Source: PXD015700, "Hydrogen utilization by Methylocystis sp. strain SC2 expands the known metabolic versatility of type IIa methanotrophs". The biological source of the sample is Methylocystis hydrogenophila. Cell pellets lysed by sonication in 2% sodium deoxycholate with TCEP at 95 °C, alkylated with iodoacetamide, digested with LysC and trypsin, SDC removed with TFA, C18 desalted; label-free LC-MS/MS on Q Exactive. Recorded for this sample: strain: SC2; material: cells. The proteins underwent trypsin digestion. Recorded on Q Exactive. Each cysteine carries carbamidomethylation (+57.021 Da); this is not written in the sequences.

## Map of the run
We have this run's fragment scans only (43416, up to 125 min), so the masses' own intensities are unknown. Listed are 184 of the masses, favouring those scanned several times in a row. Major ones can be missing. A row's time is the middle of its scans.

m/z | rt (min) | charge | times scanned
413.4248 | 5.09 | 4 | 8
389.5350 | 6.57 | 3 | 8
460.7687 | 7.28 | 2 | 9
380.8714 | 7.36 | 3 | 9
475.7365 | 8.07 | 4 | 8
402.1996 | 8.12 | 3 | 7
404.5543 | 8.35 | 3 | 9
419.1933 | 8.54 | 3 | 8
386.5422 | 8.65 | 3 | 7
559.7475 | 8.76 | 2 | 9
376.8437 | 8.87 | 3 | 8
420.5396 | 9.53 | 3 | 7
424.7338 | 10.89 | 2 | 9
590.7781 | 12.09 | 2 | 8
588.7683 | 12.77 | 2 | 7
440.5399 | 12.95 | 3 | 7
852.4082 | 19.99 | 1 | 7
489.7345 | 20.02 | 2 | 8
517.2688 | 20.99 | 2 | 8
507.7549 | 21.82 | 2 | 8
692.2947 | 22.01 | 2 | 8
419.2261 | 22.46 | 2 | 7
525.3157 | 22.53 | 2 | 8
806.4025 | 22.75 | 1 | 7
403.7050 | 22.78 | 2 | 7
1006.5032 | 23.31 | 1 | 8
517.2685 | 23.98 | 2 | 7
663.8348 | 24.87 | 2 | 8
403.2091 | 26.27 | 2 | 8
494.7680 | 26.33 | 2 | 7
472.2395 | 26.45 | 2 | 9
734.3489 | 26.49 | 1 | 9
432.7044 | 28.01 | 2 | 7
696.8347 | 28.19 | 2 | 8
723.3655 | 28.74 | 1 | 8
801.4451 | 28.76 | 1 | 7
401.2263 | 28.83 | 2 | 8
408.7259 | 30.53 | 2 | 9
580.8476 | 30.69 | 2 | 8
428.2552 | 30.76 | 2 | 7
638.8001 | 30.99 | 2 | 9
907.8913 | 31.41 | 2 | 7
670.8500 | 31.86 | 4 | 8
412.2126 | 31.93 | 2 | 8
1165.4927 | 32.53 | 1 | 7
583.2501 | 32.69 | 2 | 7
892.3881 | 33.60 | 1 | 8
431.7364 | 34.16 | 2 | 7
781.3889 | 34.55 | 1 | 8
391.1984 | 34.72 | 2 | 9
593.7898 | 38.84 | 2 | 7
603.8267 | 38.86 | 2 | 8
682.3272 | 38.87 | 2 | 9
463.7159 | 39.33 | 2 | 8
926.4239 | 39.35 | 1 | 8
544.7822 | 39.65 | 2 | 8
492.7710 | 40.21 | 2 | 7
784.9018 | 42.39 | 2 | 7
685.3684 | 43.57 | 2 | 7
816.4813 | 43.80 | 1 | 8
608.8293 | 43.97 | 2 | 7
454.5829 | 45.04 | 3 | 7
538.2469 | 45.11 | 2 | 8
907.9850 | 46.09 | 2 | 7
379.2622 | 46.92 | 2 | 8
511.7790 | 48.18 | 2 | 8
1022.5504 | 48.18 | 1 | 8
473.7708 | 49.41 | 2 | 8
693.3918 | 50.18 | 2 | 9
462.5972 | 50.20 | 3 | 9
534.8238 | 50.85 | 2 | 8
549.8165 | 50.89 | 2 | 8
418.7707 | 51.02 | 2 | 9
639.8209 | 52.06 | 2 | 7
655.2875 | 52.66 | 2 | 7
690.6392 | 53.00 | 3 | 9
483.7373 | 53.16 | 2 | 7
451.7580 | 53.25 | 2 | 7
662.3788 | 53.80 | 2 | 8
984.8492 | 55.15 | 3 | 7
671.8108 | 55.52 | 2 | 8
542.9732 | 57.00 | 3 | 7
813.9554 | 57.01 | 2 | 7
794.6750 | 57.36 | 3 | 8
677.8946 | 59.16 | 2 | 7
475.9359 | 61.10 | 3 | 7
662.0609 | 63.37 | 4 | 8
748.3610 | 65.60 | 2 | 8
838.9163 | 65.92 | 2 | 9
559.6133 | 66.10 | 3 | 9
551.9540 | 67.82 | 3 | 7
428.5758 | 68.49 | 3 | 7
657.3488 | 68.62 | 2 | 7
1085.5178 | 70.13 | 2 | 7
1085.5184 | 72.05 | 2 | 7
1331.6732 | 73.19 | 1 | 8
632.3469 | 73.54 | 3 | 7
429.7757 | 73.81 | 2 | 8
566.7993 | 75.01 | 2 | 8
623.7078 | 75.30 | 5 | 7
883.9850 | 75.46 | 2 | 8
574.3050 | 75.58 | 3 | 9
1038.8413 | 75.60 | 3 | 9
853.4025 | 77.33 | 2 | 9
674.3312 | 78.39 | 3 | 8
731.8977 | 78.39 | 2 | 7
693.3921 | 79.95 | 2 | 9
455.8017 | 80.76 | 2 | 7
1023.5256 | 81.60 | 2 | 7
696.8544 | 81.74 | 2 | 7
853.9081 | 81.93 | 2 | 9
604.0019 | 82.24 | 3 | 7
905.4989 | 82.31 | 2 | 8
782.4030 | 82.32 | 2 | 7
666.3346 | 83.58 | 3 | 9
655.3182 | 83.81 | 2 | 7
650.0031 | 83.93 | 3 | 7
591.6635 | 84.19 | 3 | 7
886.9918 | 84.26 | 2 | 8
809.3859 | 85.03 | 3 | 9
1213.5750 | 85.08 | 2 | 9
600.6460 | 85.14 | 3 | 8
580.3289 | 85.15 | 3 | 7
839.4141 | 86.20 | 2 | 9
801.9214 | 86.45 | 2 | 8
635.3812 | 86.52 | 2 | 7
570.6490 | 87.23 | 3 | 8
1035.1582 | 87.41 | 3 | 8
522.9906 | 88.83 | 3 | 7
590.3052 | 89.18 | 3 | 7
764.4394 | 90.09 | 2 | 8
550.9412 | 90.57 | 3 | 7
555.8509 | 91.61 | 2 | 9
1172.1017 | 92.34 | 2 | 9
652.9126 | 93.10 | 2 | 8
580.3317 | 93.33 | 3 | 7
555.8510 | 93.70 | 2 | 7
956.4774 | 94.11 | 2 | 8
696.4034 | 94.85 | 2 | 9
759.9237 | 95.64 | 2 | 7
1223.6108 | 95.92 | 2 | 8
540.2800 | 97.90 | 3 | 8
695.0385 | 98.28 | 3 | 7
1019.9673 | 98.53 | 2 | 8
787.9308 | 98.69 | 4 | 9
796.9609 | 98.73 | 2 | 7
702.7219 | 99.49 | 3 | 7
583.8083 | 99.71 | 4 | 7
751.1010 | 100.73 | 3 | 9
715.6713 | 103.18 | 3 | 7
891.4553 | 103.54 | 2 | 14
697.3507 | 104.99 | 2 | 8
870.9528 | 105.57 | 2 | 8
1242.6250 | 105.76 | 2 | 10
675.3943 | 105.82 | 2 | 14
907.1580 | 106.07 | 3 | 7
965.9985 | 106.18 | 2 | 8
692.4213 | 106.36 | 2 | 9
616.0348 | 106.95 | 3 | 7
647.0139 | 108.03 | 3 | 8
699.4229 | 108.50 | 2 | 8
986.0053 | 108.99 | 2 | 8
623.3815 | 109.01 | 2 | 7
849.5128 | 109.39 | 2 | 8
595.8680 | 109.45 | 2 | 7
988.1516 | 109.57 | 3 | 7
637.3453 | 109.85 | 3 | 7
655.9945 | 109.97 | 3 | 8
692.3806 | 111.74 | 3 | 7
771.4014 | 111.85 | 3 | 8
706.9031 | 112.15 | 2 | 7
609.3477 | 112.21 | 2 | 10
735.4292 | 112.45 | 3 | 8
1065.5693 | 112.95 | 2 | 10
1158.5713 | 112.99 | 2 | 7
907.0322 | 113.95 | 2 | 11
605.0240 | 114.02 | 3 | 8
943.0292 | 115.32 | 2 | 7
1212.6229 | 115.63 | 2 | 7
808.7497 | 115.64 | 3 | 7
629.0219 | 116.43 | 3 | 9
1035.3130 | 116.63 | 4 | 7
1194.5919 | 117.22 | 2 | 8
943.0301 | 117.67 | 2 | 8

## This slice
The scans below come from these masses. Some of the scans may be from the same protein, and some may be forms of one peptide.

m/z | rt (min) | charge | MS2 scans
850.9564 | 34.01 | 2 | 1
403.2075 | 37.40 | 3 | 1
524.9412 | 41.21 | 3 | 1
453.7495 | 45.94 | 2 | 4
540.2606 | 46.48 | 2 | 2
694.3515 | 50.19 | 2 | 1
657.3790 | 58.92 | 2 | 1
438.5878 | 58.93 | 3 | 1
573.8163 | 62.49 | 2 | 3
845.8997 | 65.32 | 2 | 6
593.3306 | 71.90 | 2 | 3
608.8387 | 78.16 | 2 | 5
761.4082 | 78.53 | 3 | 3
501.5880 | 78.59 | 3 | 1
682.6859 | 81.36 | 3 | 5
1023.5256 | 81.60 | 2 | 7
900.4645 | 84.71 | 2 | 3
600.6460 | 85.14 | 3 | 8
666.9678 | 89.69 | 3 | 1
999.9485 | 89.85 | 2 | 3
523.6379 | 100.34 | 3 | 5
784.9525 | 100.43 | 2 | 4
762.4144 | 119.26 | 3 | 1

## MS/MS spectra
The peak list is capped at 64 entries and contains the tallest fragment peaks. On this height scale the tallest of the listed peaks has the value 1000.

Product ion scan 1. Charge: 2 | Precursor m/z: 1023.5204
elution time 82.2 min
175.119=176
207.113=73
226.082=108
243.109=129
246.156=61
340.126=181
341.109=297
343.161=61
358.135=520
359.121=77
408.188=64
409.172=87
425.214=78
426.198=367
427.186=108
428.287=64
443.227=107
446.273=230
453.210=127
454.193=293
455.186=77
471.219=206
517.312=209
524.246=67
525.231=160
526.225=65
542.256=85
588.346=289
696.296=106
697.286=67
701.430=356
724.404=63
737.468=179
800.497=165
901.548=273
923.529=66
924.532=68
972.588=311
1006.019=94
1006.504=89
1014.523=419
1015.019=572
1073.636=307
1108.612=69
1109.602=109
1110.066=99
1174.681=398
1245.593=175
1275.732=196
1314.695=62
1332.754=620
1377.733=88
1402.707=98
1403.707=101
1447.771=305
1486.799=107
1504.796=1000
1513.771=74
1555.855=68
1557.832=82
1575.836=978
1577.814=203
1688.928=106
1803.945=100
What each peak is: y1 = 175.119 | y2 = 246.156 | y4 = 446.273 | y5 = 517.312 | y6 = 588.346 | y7 = 701.430 | y8 = 800.497 | y9 = 901.548 | y10 = 972.588 | y11 = 1073.636 | y12 = 1174.681 | y13 = 1275.732 | y14 = 1332.754 | y15 = 1447.771 | y16 = 1504.796 | y17 = 1575.836 | y18 = 1688.928 | y19 = 1803.945 | b2 = 243.109 | b3 = 358.135 | b4 = 471.219 | b5 = 542.256 | y16-H2O = 1486.799 | y17-H2O = 1557.832 | b2-NH3 = 226.082 | b3-H2O = 340.126 | b3-NH3 = 341.109 | b4-H2O = 453.210 | b4-NH3 = 454.193 | b5-H2O = 524.246 | b5-NH3 = 525.231 | b7-H2O = 696.296 | b7-NH3 = 697.286 | a4 = 443.227 | precursor-H2O++ = 1014.523 | precursor-NH3++ = 1015.019 | int(NDL) = 343.161
Rank 1: QNDLAGDGTTTATVLAASIAR, probability 90%

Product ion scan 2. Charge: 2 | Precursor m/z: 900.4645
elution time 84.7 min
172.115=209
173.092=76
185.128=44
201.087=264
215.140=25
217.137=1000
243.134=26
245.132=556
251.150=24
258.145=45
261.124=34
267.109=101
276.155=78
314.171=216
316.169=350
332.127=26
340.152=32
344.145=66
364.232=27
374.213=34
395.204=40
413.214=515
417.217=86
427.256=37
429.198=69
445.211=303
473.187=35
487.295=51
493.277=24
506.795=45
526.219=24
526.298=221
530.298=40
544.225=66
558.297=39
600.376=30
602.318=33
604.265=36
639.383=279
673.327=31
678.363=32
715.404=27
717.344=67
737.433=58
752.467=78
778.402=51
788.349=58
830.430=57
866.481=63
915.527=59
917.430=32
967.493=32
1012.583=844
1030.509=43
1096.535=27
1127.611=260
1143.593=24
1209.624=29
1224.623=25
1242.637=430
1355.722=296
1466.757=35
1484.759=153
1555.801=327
What each peak is: y2 = 276.155 | y3 = 413.214 | y4 = 526.298 | y5 = 639.383 | y6 = 752.467 | y7 = 915.527 | y8 = 1012.583 | y8++ = 506.795 | y9 = 1127.611 | y10 = 1242.637 | y11 = 1355.722 | y11++ = 678.363 | y12 = 1484.759 | y13 = 1555.801 | y13++ = 778.402 | b2 = 245.132 | b3 = 316.169 | b4 = 445.211 | b5 = 558.297 | b6 = 673.327 | b7 = 788.349 | y2-H2O = 258.145 | y3-H2O = 395.204 | y10-H2O = 1224.623 | y12-H2O = 1466.757 | a2 = 217.137 | a4 = 417.217 | a5 = 530.298 | int(AE-CO) = 173.092 | int(IA) = 185.128 | int(AE) = 201.087 | int(EL-CO) = 215.140 | int(EL) = 243.134 | int(IH) = 251.150 | int(PY) = 261.124 | int(HE) = 267.109 | int(IAE) = 314.171 | int(LDD) = 344.145 | int(LIH) = 364.232 | int(IAEL) = 427.256 | int(AELD) = 429.198 | int(ELDD) = 473.187 | int(PYIL) = 487.295 | int(LIHE) = 493.277 | int(PYILI) = 600.376 | int(PYILIH) = 737.433
Rank 1: MIAELDDPYILIHEK, probability 99%

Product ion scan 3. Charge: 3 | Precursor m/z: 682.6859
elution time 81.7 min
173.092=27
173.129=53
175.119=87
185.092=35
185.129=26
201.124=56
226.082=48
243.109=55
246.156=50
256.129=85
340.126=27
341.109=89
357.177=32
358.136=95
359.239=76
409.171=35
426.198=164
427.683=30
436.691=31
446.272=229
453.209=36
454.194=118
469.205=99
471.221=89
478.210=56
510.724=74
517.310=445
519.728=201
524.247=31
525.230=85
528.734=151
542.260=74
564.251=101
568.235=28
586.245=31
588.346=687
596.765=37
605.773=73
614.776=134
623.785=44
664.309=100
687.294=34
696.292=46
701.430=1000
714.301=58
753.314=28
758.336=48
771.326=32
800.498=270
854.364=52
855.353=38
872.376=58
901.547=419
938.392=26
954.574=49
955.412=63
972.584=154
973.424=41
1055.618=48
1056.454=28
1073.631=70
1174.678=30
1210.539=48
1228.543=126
The same neutral mass as scan 1, in a different charge state and at about the same time. The peaks in common include scan 1's y5, y6, y7, y8, y9, y10, y11 and y12.
What each peak is: y1 = 175.119 | y2 = 246.156 | y3 = 359.239 | y4 = 446.272 | y5 = 517.310 | y6 = 588.346 | y7 = 701.430 | y8 = 800.498 | y9 = 901.547 | y10 = 972.584 | y11 = 1073.631 | y12 = 1174.678 | b2 = 243.109 | b3 = 358.136 | b4 = 471.221 | b5 = 542.260 | b7 = 714.301 | b8 = 771.326 | b9 = 872.376 | b10 = 973.424 | y10-H2O = 954.574 | y11-H2O = 1055.618 | b2-NH3 = 226.082 | b3-H2O = 340.126 | b3-NH3 = 341.109 | b4-H2O = 453.209 | b4-NH3 = 454.194 | b5-H2O = 524.247 | b5-NH3 = 525.230 | b7-H2O = 696.292 | b8-H2O = 753.314 | b9-H2O = 854.364 | b9-NH3 = 855.353 | b10-H2O = 955.412 | b11-H2O = 1056.454 | b13-H2O = 1228.543 | int(TA) = 173.092 | int(TV-CO) = 173.129 | int(LA) = 185.129 | int(TV) = 201.124 | int(DLAG) = 357.177
Rank 1: QNDLAGDGTTTATVLAASIAR, probability 99%

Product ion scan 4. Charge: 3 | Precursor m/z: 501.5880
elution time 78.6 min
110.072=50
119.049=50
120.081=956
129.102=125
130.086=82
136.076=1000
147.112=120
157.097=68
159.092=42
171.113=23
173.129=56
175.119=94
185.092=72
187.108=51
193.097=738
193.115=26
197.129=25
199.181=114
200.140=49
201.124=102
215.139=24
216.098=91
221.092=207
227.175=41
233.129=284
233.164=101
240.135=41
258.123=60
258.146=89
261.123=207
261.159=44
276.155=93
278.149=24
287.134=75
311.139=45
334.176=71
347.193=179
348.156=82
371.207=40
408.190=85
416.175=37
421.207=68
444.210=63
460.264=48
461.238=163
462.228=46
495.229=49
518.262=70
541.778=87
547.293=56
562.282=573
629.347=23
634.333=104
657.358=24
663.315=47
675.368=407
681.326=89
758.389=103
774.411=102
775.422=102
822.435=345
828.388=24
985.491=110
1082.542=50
What each peak is: y1 = 147.112 | y2 = 276.155 | y3 = 347.193 | y4 = 461.238 | y5 = 562.282 | y6 = 675.368 | y7 = 822.435 | y8 = 985.491 | y9 = 1082.542 | y9++ = 541.778 | b2 = 221.092 | b3 = 334.176 | b4 = 421.207 | b5 = 518.262 | b6 = 681.326 | b7 = 828.388 | y1-H2O = 129.102 | y1-NH3 = 130.086 | y2-H2O = 258.146 | y4-NH3 = 444.210 | y6-H2O = 657.358 | b6-H2O = 663.315 | a2 = 193.097 | int(SP-CO) = 157.097 | int(LS-CO) = 173.129 | int(SP) = 185.092 | int(IT-H2O) = 197.129 | int(LS) = 201.124 | int(IT) = 215.139 | int(TN) = 216.098 | int(PY-CO) = 233.129 | int(FI-CO) = 233.164 | int(PY) = 261.123 | int(FI) = 261.159 | int(TNA) = 287.134 | int(YF) = 311.139 | int(SPY) = 348.156 | int(PYF) = 408.190 | int(TNAE) = 416.175 | F immonium = 120.081 | Y immonium = 136.076
Rank 1: GYLSPYFITNAEK, probability 99%

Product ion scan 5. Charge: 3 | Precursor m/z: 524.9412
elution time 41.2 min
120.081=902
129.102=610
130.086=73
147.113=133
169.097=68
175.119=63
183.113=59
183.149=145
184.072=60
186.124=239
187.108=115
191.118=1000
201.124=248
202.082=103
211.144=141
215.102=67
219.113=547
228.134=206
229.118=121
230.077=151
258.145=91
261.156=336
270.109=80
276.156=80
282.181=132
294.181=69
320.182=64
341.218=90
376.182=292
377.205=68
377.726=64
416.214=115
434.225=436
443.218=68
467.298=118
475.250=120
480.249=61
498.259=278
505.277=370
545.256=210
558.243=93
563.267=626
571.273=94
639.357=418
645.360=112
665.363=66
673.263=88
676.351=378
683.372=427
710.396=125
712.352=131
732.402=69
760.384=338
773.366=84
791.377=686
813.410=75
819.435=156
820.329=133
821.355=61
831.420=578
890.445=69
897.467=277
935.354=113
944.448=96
What each peak is: y1 = 147.113 | y2 = 276.156 | y3 = 377.205 | y4 = 434.225 | y5 = 563.267 | y6 = 676.351 | y7 = 791.377 | y8 = 890.445 | b2 = 186.124 | b5 = 467.298 | b7 = 683.372 | b9 = 897.467 | y1-H2O = 129.102 | y1-NH3 = 130.086 | y2-H2O = 258.145 | y4-H2O = 416.214 | y5-H2O = 545.256 | y7-H2O = 773.366 | b2-NH3 = 169.097 | b7-H2O = 665.363 | int(PLA) = 282.181 | int(PLATD) = 498.259
Rank 1: GKPLATDVDIEGTEK, probability 99%

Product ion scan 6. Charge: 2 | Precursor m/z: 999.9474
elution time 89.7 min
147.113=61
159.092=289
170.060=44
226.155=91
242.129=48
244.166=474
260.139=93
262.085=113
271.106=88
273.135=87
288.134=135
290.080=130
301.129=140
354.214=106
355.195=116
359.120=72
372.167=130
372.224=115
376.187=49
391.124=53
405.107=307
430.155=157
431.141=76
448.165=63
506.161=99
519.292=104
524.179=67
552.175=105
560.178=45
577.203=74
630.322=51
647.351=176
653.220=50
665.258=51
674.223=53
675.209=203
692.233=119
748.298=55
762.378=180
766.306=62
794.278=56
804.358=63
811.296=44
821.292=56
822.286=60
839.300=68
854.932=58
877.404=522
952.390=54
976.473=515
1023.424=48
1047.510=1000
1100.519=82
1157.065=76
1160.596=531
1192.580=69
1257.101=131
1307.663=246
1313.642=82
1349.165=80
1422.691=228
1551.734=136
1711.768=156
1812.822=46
What each peak is: y1 = 147.113 | y2 = 244.166 | y3 = 372.224 | y4 = 519.292 | y5 = 647.351 | y6 = 762.378 | y7 = 877.404 | y8 = 976.473 | y9 = 1047.510 | y10 = 1160.596 | y11 = 1307.663 | y12 = 1422.691 | y13 = 1551.734 | y14 = 1711.768 | y15 = 1812.822 | b2 = 288.134 | b3 = 448.165 | b4 = 577.203 | b5 = 692.233 | b6 = 839.300 | b7 = 952.390 | b8 = 1023.424 | y2-H2O = 226.155 | y3-H2O = 354.214 | y3-NH3 = 355.195 | y5-NH3 = 630.322 | b3-H2O = 430.155 | b5-H2O = 674.223 | b6-H2O = 821.292 | a2 = 260.139 | int(TC) = 262.085 | int(CE) = 290.080 | int(DDQ) = 359.120 | int(DFL) = 376.187 | int(CED) = 405.107 | int(CEDF) = 552.175 | W immonium = 159.092
Rank 1: WTCEDFLAVDDQFQPK, probability 99%

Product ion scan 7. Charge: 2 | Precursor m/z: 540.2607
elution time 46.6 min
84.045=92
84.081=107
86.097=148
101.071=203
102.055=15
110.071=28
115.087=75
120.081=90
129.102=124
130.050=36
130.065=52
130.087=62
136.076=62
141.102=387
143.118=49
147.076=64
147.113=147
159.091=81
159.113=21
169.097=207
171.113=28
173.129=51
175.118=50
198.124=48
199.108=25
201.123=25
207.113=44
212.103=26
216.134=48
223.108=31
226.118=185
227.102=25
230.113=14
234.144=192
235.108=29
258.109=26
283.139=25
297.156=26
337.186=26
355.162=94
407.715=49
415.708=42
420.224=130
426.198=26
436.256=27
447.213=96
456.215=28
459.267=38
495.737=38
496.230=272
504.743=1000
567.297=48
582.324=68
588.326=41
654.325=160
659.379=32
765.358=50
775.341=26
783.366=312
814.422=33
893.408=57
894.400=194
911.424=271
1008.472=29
What each peak is: y1 = 147.113 | y2 = 234.144 | y3 = 420.224 | y4 = 567.297 | y5 = 654.325 | y6 = 783.366 | y7 = 911.424 | y7++ = 456.215 | y8 = 1008.472 | y8++ = 504.743 | b2 = 169.097 | b3 = 297.156 | b4 = 426.198 | y1-H2O = 129.102 | y1-NH3 = 130.087 | y2-H2O = 216.134 | y6-H2O = 765.358 | y7-H2O = 893.408 | y7-NH3 = 894.400 | y7-H2O++ = 447.213 | y8-H2O++ = 495.737 | y8-NH3++ = 496.230 | a2 = 141.102 | int(PQ-CO) = 198.124 | int(SF-CO) = 207.113 | int(PQ) = 226.118 | int(QE-CO) = 230.113 | int(SF) = 235.108 | int(QE) = 258.109 | int(PQE) = 355.162 | int(PQESFW) = 775.341 | E-H2O immonium = 84.045 | K-NH3 immonium = 84.081 | Q immonium = 101.071 | E immonium = 102.055 | F immonium = 120.081 | W immonium = 159.091
Rank 1: APQESFWSK, probability 99%

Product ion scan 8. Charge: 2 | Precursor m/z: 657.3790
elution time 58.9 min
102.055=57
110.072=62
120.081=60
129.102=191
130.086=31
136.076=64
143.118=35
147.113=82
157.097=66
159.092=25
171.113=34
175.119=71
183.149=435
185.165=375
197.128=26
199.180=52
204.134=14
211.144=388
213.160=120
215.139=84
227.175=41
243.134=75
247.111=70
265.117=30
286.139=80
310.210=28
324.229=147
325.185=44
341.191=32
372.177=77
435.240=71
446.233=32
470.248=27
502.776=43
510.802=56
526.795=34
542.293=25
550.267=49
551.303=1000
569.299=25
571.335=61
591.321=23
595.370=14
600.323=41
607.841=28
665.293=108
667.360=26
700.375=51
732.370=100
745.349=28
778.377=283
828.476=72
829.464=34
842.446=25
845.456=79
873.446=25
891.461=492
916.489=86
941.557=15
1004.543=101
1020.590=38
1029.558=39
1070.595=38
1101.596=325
What each peak is: y1 = 147.113 | y3 = 435.240 | y4 = 550.267 | y5 = 665.293 | y6 = 778.377 | y7 = 891.461 | y7++ = 446.233 | y8 = 1004.543 | y8++ = 502.776 | y9 = 1101.596 | y9++ = 551.303 | y10++ = 607.841 | b2 = 213.160 | b3 = 310.210 | y1-H2O = 129.102 | y1-NH3 = 130.086 | y7-H2O = 873.446 | y9-H2O++ = 542.293 | a2 = 185.165 | int(IP-CO) = 183.149 | int(II-CO) = 199.180 | int(IP) = 211.144 | int(II) = 227.175 | int(IPI) = 324.229
Rank 1: VIPIIIDDCKK, probability 99%

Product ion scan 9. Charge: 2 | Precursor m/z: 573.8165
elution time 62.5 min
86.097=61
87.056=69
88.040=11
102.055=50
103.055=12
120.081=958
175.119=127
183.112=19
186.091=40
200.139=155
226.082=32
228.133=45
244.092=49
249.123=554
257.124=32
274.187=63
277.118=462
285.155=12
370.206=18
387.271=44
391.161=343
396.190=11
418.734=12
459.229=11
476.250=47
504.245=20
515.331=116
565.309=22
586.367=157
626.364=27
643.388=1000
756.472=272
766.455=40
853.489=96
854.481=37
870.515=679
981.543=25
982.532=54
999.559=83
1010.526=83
What each peak is: y1 = 175.119 | y2 = 274.187 | y3 = 387.271 | y4 = 515.331 | y5 = 586.367 | y6 = 643.388 | y7 = 756.472 | y8 = 870.515 | y9 = 999.559 | b2 = 277.118 | b3 = 391.161 | b4 = 504.245 | y6-NH3 = 626.364 | y8-NH3 = 853.489 | y9-H2O = 981.543 | y9-NH3 = 982.532 | a2 = 249.123 | a4 = 476.250 | precursor-NH3++ = 565.309 | int(NL-CO) = 200.139 | int(EN-H2O) = 226.082 | int(NL) = 228.133 | int(EN) = 244.092 | int(GAQ) = 257.124 | int(NLG) = 285.155 | int(LGAQ) = 370.206 | L/I immonium = 86.097 | N immonium = 87.056 | E immonium = 102.055 | F immonium = 120.081
Rank 1: FENLGAQLVR, probability 99%

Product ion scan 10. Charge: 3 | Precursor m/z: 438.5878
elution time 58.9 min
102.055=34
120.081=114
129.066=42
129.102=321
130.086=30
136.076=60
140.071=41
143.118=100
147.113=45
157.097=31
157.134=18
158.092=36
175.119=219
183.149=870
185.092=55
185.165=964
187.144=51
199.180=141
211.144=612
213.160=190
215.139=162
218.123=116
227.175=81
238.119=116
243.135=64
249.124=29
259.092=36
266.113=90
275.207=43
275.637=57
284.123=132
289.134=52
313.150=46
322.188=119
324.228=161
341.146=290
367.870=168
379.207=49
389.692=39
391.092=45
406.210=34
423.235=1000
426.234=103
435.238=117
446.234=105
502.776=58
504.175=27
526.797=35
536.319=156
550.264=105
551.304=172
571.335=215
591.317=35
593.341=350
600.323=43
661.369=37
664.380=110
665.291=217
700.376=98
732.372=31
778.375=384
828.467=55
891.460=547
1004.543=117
The same neutral mass as scan 8, at another charge and at about the same time. The peaks in common include that scan's y4, y5, y6, y7, y7++, y8, y8++ and y9++.
What each peak is: y1 = 147.113 | y2 = 275.207 | y3 = 435.238 | y3++ = 218.123 | y4 = 550.264 | y4++ = 275.637 | y5 = 665.291 | y6 = 778.375 | y6++ = 389.692 | y7 = 891.460 | y7++ = 446.234 | y8 = 1004.543 | y8++ = 502.776 | y9++ = 551.304 | y9+++ = 367.870 | b2 = 213.160 | y1-H2O = 129.102 | y1-NH3 = 130.086 | a2 = 185.165 | int(IPI) = 324.228 | int(DDC) = 391.092 | int(IDDC) = 504.175
Rank 1: VIPIIIDDCKK, probability 99%

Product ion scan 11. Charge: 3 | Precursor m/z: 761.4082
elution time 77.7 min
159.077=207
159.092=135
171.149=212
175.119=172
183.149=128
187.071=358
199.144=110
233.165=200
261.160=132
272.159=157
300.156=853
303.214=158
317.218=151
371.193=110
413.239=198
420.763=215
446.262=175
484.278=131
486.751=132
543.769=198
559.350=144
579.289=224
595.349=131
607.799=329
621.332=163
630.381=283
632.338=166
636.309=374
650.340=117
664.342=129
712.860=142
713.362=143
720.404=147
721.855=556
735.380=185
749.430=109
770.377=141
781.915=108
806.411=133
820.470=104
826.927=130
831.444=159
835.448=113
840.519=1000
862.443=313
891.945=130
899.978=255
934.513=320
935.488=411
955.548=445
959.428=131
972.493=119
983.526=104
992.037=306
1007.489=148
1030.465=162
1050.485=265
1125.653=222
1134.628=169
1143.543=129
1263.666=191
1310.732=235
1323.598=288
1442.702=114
What each peak is: no ion series assigned
Rank 1: not identified

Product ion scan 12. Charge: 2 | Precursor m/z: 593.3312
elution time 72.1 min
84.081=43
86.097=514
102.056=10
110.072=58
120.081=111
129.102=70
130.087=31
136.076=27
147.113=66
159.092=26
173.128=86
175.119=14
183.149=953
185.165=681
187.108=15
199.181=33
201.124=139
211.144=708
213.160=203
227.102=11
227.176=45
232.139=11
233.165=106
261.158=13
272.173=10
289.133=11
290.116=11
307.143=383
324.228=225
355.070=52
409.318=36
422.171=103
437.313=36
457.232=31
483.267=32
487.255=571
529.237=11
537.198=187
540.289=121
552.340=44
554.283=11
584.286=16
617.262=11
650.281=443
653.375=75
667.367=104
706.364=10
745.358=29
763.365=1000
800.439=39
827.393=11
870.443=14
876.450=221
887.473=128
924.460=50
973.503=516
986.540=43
Compared with scan 10, the neutral mass is about 128.09 Da lighter. Shared peaks include scan 10's b2 and y1. Moved by the same mass: scan 10's y3 to 307.143 (y2 here), y4 to 422.171 (y3 here), y5 to 537.198 (y4 here), y6 to 650.281 (y5 here), y7 to 763.365 (y6 here).
What each peak is: y1 = 147.113 | y2 = 307.143 | y3 = 422.171 | y4 = 537.198 | y5 = 650.281 | y6 = 763.365 | y7 = 876.450 | y8 = 973.503 | y8++ = 487.255 | b2 = 213.160 | y1-H2O = 129.102 | y1-NH3 = 130.087 | y2-H2O = 289.133 | y2-NH3 = 290.116 | y6-H2O = 745.358 | a2 = 185.165 | int(IP-CO) = 183.149 | int(II-CO) = 199.181 | int(IP) = 211.144 | int(II) = 227.176 | int(IPI) = 324.228 | int(IPII) = 437.313 | int(IIDD) = 457.232 | int(PIIID) = 552.340 | int(PIIIDD) = 667.367 | K-NH3 immonium = 84.081 | L/I immonium = 86.097
Rank 1: VIPIIIDDCK, probability 99%

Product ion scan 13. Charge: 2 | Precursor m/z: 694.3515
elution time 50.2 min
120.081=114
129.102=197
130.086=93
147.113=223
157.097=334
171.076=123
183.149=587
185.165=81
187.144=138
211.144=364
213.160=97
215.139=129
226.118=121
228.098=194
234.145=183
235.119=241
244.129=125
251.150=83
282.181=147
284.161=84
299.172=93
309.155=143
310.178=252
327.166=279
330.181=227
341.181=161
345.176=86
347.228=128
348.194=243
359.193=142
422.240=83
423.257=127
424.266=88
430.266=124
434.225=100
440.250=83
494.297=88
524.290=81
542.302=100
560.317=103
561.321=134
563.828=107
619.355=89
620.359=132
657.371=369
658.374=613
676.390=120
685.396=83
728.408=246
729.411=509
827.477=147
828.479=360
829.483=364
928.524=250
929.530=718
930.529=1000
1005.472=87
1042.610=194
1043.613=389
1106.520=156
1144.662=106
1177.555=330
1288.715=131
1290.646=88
Relative to scan 5, this peptide measures about 185.11 Da lighter. The peaks in common include scan 5's y1 and y4. Moved by the same mass: scan 5's b5 to 282.181 (b3 here).
What each peak is: y1 = 147.113 | y4 = 434.225 | y9 = 1005.472 | y10 = 1106.520 | y11 = 1177.555 | y12 = 1290.646 | b2 = 211.144 | b3 = 282.181 | y1-H2O = 129.102 | y1-NH3 = 130.086 | y3-H2O = 359.193 | a2 = 183.149
Rank 1: PLATDVDIEGTEK, probability 99%

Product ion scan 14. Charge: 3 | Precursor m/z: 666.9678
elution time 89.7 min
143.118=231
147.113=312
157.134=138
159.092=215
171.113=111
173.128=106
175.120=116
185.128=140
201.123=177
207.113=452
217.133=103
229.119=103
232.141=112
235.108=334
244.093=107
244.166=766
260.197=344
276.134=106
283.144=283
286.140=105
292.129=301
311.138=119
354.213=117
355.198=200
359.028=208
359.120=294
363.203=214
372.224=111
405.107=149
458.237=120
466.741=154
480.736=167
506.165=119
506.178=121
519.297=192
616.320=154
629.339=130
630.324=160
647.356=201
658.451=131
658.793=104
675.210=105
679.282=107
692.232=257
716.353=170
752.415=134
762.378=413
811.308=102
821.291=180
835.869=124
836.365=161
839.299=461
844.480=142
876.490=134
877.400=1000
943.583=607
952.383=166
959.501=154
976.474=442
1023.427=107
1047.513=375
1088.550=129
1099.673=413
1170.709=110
Same neutral mass as scan 6, at another charge and at about the same time. The peaks in common include scan 6's y2, y3, y4, y5, y6, y7, y8 and y9.
What each peak is: y1 = 147.113 | y2 = 244.166 | y3 = 372.224 | y4 = 519.297 | y5 = 647.356 | y6 = 762.378 | y7 = 877.400 | y8 = 976.474 | y9 = 1047.513 | b5 = 692.232 | b6 = 839.299 | b7 = 952.383 | b8 = 1023.427 | y3-H2O = 354.213 | y3-NH3 = 355.198 | y5-NH3 = 630.324 | b6-H2O = 821.291 | a6 = 811.308 | int(AV-CO) = 143.118 | int(LA-CO) = 157.134 | int(AV) = 171.113 | int(LA) = 185.128 | int(DQ) = 244.093 | int(QF) = 276.134 | int(AVD) = 286.140 | int(DDQ) = 359.120 | int(CED) = 405.107 | W immonium = 159.092
Rank 1: WTCEDFLAVDDQFQPK, probability 99%
Likely co-fragmented peptide: YAGVGDIIVVSIK, 2+, precursor 667.39. Ions: b2 = 235.108 | y2 = 260.197 | b3 = 292.129 | y6 = 658.451 | y9 = 943.583 | y11 = 1099.673 | y12 = 1170.709

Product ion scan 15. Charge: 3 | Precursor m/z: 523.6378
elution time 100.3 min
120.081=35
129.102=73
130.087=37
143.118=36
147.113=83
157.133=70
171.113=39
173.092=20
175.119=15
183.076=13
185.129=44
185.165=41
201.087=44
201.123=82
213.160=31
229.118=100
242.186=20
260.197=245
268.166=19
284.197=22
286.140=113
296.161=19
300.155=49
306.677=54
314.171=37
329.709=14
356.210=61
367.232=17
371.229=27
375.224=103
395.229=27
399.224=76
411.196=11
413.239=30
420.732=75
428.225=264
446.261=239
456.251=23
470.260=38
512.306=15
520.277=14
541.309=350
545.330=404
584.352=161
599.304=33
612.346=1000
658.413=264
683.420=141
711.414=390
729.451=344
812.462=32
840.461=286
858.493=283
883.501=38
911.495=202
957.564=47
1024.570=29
What each peak is: y1 = 147.113 | y2 = 260.197 | y3 = 375.224 | y4 = 446.261 | y5 = 545.330 | y6 = 658.413 | y6++ = 329.709 | y7 = 729.451 | y8 = 858.493 | y9 = 957.564 | b4 = 428.225 | b5 = 541.309 | b6 = 612.346 | b6++ = 306.677 | b7 = 711.414 | b7++ = 356.210 | b8 = 840.461 | b8++ = 420.732 | b9 = 911.495 | b9++ = 456.251 | b10 = 1024.570 | y1-H2O = 129.102 | y1-NH3 = 130.087 | y2-H2O = 242.186 | b4-NH3 = 411.196 | a6 = 584.352 | a7 = 683.420 | a8 = 812.462 | a9 = 883.501 | int(AV-CO) = 143.118 | int(LA-CO) = 157.133 | int(AV) = 171.113 | int(EA-CO) = 173.092 | int(EA-H2O) = 183.076 | int(LA) = 185.129 | int(IV-CO) = 185.165 | int(EA) = 201.087 | int(DL-CO) = 201.123 | int(IV) = 213.160 | int(DL) = 229.118 | int(LAV) = 284.197 | int(VAD) = 286.140 | int(EAI-H2O) = 296.161 | int(DLA) = 300.155 | int(EAI) = 314.171 | int(VDLA) = 399.224 | int(LAVE) = 413.239
Rank 1: RGVDLAVEAIVADLK, probability 99%

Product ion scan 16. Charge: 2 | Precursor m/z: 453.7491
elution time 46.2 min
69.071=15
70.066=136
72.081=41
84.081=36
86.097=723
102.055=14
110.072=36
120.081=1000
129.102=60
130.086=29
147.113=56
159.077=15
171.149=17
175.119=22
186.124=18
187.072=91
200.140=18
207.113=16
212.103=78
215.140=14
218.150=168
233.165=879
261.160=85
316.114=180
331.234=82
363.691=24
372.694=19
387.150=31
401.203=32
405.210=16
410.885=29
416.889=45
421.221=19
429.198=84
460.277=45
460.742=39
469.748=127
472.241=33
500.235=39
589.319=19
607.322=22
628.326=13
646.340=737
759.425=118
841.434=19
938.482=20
What each peak is: y1 = 147.113 | y2 = 218.150 | y3 = 331.234 | y4 = 460.277 | y5 = 589.319 | y6 = 646.340 | y7 = 759.425 | b2 = 261.160 | y1-H2O = 129.102 | y1-NH3 = 130.086 | y2-H2O = 200.140 | y6-H2O = 628.326 | a2 = 233.165 | int(GE-CO) = 159.077 | int(GE) = 187.072 | int(GEE) = 316.114 | int(IGEE) = 429.198 | K-NH3 immonium = 84.081 | L/I immonium = 86.097 | E immonium = 102.055 | F immonium = 120.081
Rank 1: FIGEEIAK, probability 99%

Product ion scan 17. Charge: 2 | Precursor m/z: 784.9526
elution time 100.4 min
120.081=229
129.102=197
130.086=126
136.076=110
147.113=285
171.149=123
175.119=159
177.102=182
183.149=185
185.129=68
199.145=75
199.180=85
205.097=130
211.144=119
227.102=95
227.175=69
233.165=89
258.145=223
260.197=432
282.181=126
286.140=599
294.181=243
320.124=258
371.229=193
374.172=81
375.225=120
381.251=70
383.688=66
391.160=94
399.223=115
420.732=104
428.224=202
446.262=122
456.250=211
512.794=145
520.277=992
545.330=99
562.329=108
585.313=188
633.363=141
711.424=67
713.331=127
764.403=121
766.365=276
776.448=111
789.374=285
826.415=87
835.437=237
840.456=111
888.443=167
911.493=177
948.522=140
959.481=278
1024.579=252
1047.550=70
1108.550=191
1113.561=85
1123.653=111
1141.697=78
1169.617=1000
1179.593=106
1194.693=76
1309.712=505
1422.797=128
Same neutral mass as scan 15, in a different charge state and at about the same time. Shared peaks include scan 15's b9, b9++, b10, y1, y2, y3, y4 and y5.
What each peak is: y1 = 147.113 | y2 = 260.197 | y3 = 375.225 | y4 = 446.262 | y5 = 545.330 | b4 = 428.224 | b8 = 840.456 | b8++ = 420.732 | b9 = 911.493 | b9++ = 456.250 | b10 = 1024.579 | b10++ = 512.794 | b11 = 1123.653 | b11++ = 562.329 | b12 = 1194.693 | b13 = 1309.712 | b14 = 1422.797 | y1-H2O = 129.102 | y1-NH3 = 130.086 | precursor-NH3++ = 776.448 | int(VAD) = 286.140 | int(VDLA) = 399.223
Rank 1: RGVDLAVEAIVADLK, probability 99%
Likely co-fragmented peptide: GFDAACLAMIPEFK, 2+, precursor 785.37. Ions: b2 = 205.097 | y2 = 294.181 | b3 = 320.124 | b4 = 391.160 | y4 = 520.277 | y5 = 633.363 | y6 = 764.403 | y7 = 835.437 | y8 = 948.522 | y9 = 1108.550 | y10 = 1179.593

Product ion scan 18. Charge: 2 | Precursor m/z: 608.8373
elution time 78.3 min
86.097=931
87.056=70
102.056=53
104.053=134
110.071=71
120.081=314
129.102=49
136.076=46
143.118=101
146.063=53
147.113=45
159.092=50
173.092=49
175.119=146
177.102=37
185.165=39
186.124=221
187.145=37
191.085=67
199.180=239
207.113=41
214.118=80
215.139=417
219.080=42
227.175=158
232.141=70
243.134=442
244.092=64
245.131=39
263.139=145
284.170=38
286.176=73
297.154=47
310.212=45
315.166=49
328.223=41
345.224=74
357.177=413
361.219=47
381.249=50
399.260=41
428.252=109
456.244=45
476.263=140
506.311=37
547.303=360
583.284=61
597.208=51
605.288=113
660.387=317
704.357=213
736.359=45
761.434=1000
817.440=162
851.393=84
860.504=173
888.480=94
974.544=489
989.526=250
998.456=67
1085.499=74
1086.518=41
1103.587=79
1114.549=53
What each peak is: y1 = 175.119 | y2 = 232.141 | y3 = 345.224 | y4 = 476.263 | y5 = 547.303 | y6 = 660.387 | y7 = 761.434 | y8 = 860.504 | y9 = 974.544 | y10 = 1103.587 | b2 = 243.134 | b3 = 357.177 | b4 = 456.244 | a2 = 215.139 | a4 = 428.252 | int(NV-CO) = 186.124 | int(NV) = 214.118 | int(EN) = 244.092 | int(ML) = 245.131 | int(TLA) = 286.176 | int(NVT-H2O) = 297.154 | int(NVT) = 315.166 | L/I immonium = 86.097 | N immonium = 87.056 | E immonium = 102.056 | M immonium = 104.053
Rank 1: LENVTLAMLGR, probability 99%

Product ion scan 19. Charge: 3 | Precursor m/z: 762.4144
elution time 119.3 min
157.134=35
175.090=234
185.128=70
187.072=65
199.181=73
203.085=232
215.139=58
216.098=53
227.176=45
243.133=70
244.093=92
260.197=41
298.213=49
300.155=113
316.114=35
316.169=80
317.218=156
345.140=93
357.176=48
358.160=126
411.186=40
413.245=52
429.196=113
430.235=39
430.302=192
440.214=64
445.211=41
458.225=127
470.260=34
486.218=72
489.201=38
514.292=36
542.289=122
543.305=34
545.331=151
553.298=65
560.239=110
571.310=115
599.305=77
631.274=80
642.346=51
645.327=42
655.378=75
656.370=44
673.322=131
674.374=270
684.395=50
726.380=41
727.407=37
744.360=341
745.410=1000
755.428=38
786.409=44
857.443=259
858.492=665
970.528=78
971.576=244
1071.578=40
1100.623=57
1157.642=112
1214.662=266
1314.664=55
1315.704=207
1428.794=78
What each peak is: y2 = 260.197 | y3 = 317.218 | y4 = 430.302 | y5 = 545.331 | y6 = 674.374 | y7 = 745.410 | y8 = 858.492 | y9 = 971.576 | y10 = 1100.623 | y11 = 1157.642 | y12 = 1214.662 | y13 = 1315.704 | y14 = 1428.794 | b2 = 203.085 | b3 = 316.169 | b4 = 445.211 | b5 = 560.239 | b6 = 673.322 | b7 = 744.360 | b8 = 857.443 | b9 = 970.528 | b10 = 1071.578 | b13 = 1314.664 | a2 = 175.090 | a6 = 645.327 | int(IA-CO) = 157.134 | int(IA) = 185.128 | int(GE) = 187.072 | int(IL-CO) = 199.181 | int(LT) = 215.139 | int(TGG) = 216.098 | int(IL) = 227.176 | int(LE) = 243.133 | int(GGE) = 244.093 | int(IAI) = 298.213 | int(DIA) = 300.155 | int(AED) = 316.114 | int(TGGE) = 345.140 | int(GGEL) = 357.176 | int(LED) = 358.160 | int(EDIA) = 429.196 | int(MLED) = 489.201
Rank 1: AMLEDIAILTGGELIAEDLGIK, probability 99%

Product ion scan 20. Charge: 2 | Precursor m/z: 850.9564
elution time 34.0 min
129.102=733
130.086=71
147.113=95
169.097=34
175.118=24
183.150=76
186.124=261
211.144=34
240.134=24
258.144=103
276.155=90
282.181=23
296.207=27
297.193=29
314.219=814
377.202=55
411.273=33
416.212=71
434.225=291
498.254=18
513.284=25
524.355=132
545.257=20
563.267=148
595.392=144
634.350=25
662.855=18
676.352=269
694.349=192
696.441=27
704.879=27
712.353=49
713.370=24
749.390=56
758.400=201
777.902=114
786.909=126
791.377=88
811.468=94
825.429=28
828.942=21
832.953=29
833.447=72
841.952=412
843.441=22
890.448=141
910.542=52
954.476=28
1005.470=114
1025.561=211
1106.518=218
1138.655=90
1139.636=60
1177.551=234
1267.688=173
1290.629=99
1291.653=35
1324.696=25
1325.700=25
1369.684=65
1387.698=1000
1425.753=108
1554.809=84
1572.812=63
Compared with scan 5, this peptide measures about 128.10 Da heavier. The peaks in common include scan 5's y1, y2, y3, y4, y5, y6, y7 and y8. Moved by the same mass: that scan's b2 to 314.219 (b3 here), b5 to 595.392 (b6 here), b7 to 811.468 (b8 here), b9 to 1025.561 (b10 here).
What each peak is: y1 = 147.113 | y2 = 276.155 | y3 = 377.202 | y4 = 434.225 | y5 = 563.267 | y6 = 676.352 | y7 = 791.377 | y8 = 890.448 | y9 = 1005.470 | y10 = 1106.518 | y11 = 1177.551 | y12 = 1290.629 | y13 = 1387.698 | y13++ = 694.349 | y14++ = 758.400 | y15 = 1572.812 | y15++ = 786.909 | b2 = 186.124 | b3 = 314.219 | b4 = 411.273 | b5 = 524.355 | b6 = 595.392 | b7 = 696.441 | b8 = 811.468 | b9 = 910.542 | b10 = 1025.561 | b10++ = 513.284 | b11 = 1138.655 | b12 = 1267.688 | b12++ = 634.350 | b13 = 1324.696 | b13++ = 662.855 | b14 = 1425.753 | b15 = 1554.809 | b15++ = 777.902 | y1-H2O = 129.102 | y1-NH3 = 130.086 | y2-H2O = 258.144 | y4-H2O = 416.212 | y5-H2O = 545.257 | y13-H2O = 1369.684 | y14-H2O++ = 749.390 | b2-NH3 = 169.097 | b3-H2O = 296.207 | b3-NH3 = 297.193 | precursor-H2O++ = 841.952 | int(PL-CO) = 183.150 | int(PL) = 211.144 | int(PLA) = 282.181 | int(PLATD) = 498.254 | b13 isotope = 1325.700
Rank 1: KGKPLATDVDIEGTEK, probability 99%

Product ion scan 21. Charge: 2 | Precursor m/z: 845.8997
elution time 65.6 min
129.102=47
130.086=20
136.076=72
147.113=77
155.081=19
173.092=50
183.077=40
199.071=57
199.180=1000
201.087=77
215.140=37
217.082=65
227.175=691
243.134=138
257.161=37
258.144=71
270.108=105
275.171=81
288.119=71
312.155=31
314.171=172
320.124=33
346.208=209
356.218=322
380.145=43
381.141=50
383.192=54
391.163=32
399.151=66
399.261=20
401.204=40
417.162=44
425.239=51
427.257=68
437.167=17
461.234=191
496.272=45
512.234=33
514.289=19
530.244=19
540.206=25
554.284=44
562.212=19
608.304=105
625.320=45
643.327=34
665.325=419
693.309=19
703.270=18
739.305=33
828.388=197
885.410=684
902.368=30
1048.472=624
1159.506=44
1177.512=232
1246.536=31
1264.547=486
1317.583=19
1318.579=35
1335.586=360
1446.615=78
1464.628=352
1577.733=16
What each peak is: no ion series assigned
Rank 1: not identified

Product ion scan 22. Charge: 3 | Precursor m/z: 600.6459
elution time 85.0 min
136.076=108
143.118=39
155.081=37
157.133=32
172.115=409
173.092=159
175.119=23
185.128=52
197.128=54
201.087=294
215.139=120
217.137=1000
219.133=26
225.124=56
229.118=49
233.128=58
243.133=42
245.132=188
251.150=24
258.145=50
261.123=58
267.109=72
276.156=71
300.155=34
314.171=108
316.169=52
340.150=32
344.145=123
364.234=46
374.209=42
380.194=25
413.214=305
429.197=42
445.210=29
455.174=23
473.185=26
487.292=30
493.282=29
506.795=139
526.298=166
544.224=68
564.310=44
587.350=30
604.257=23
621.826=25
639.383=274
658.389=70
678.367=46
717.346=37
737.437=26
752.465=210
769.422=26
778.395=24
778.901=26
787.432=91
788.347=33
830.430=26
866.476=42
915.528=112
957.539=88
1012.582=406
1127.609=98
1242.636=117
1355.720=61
Same neutral mass as scan 2, at another charge and at about the same time. Shared peaks include scan 2's y6, y7, y8, y8++, y9, y10, y11 and y11++.
What each peak is: y2 = 276.156 | y3 = 413.214 | y4 = 526.298 | y5 = 639.383 | y6 = 752.465 | y7 = 915.528 | y8 = 1012.582 | y8++ = 506.795 | y9 = 1127.609 | y9++ = 564.310 | y10 = 1242.636 | y10++ = 621.826 | y11 = 1355.720 | y11++ = 678.367 | b2 = 245.132 | b3 = 316.169 | b4 = 445.210 | b7 = 788.347 | y2-H2O = 258.145 | a2 = 217.137 | int(IA-CO) = 157.133 | int(AE-CO) = 173.092 | int(IA) = 185.128 | int(AE) = 201.087 | int(EL-CO) = 215.139 | int(EL-H2O) = 225.124 | int(LD) = 229.118 | int(PY-CO) = 233.128 | int(EL) = 243.133 | int(IH) = 251.150 | int(PY) = 261.123 | int(HE) = 267.109 | int(IAE) = 314.171 | int(LDD) = 344.145 | int(LIH) = 364.234 | int(PYI) = 374.209 | int(IHE) = 380.194 | int(AELD) = 429.197 | int(ELDD) = 473.185 | int(PYIL) = 487.292 | int(PYILIH) = 737.437 | Y immonium = 136.076
Rank 1: MIAELDDPYILIHEK, probability 99%

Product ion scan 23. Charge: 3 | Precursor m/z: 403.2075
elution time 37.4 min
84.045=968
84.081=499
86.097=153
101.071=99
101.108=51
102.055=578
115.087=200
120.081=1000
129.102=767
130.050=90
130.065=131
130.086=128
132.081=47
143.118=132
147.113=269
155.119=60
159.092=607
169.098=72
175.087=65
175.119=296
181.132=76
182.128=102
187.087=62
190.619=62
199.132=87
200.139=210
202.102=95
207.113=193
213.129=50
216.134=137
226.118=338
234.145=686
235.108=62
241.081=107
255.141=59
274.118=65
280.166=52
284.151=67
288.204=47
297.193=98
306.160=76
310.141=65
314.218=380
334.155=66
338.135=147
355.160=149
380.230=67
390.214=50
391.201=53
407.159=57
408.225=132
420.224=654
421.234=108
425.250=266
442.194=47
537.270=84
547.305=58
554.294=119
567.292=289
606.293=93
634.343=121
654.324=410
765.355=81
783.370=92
Compared with scan 7, this peptide measures about 128.09 Da heavier. Shared peaks include that scan's y1, y2, y3, y4, y5 and y6. Shifted by that mass: that scan's b2 to 297.193 (b3 here), b3 to 425.250 (b4 here), b4 to 554.294 (b5 here).
What each peak is: y1 = 147.113 | y2 = 234.145 | y3 = 420.224 | y4 = 567.292 | y4++ = 284.151 | y5 = 654.324 | y6 = 783.370 | b2 = 200.139 | b3 = 297.193 | b4 = 425.250 | b4++ = 213.129 | b5 = 554.294 | y1-H2O = 129.102 | y1-NH3 = 130.086 | y2-H2O = 216.134 | y3-NH3++ = 202.102 | y6-H2O = 765.355 | b2-H2O = 182.128 | b3-NH3 = 280.166 | b4-NH3 = 408.225 | b5-NH3 = 537.270 | a1 = 101.108 | int(AP) = 169.098 | int(SF-CO) = 207.113 | int(PQ) = 226.118 | int(SF) = 235.108 | int(WS) = 274.118 | int(FW-CO) = 306.160 | int(FW) = 334.155 | int(PQE) = 355.160 | int(PQES) = 442.194 | E-H2O immonium = 84.045 | K-NH3 immonium = 84.081 | Q immonium = 101.071 | E immonium = 102.055 | F immonium = 120.081 | W immonium = 159.092
Rank 1: KAPQESFWSK, probability 99%

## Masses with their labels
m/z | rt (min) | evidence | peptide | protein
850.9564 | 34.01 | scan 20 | KGKPLATDVDIEGTEK | hdeA
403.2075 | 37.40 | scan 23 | KAPQESFWSK | hdeA
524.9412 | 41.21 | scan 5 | GKPLATDVDIEGTEK | hdeA
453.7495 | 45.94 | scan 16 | FIGEEIAK | groL (or a close relative)
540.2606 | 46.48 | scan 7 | APQESFWSK | hdeA
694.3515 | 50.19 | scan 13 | PLATDVDIEGTEK | hdeA
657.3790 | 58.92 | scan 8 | VIPIIIDDCKK | hdeA
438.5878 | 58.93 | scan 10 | VIPIIIDDCKK | hdeA
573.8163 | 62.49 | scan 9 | FENLGAQLVR | groL
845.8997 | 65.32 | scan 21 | unassigned | -
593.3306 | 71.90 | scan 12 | VIPIIIDDCK | hdeA
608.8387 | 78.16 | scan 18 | LENVTLAMLGR | groL
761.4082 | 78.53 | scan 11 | unassigned | -
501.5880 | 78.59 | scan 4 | GYLSPYFITNAEK | groL
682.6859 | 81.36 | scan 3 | QNDLAGDGTTTATVLAASIAR | groL
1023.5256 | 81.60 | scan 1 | QNDLAGDGTTTATVLAASIAR | groL
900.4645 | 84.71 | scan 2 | MIAELDDPYILIHEK | groL
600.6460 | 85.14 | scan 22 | MIAELDDPYILIHEK | groL
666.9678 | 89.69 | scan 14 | WTCEDFLAVDDQFQPK | hdeA
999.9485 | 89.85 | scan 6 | WTCEDFLAVDDQFQPK | hdeA
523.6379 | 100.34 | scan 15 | RGVDLAVEAIVADLK | a variant or close relative of groL
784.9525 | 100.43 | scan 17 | RGVDLAVEAIVADLK | a variant or close relative of groL
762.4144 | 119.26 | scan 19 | AMLEDIAILTGGELIAEDLGIK | groL

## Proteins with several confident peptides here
- Scans 1, 2, 3, 4, 9, 15, 16, 17, 18, 19 and 22: 8 peptides of Chaperonin GroEL (groL, A0ABX6EJM1, Methylocystis rosea) or of its close relatives.
- Scans 5, 6, 7, 8, 10, 12, 13, 14, 20 and 23: 8 peptides of Probable acid stress chaperone HdeA (hdeA, A0A3G8MA77, Methylocystis rosea). These scans cover residues 30-45 and 56-91 of its 110 residues.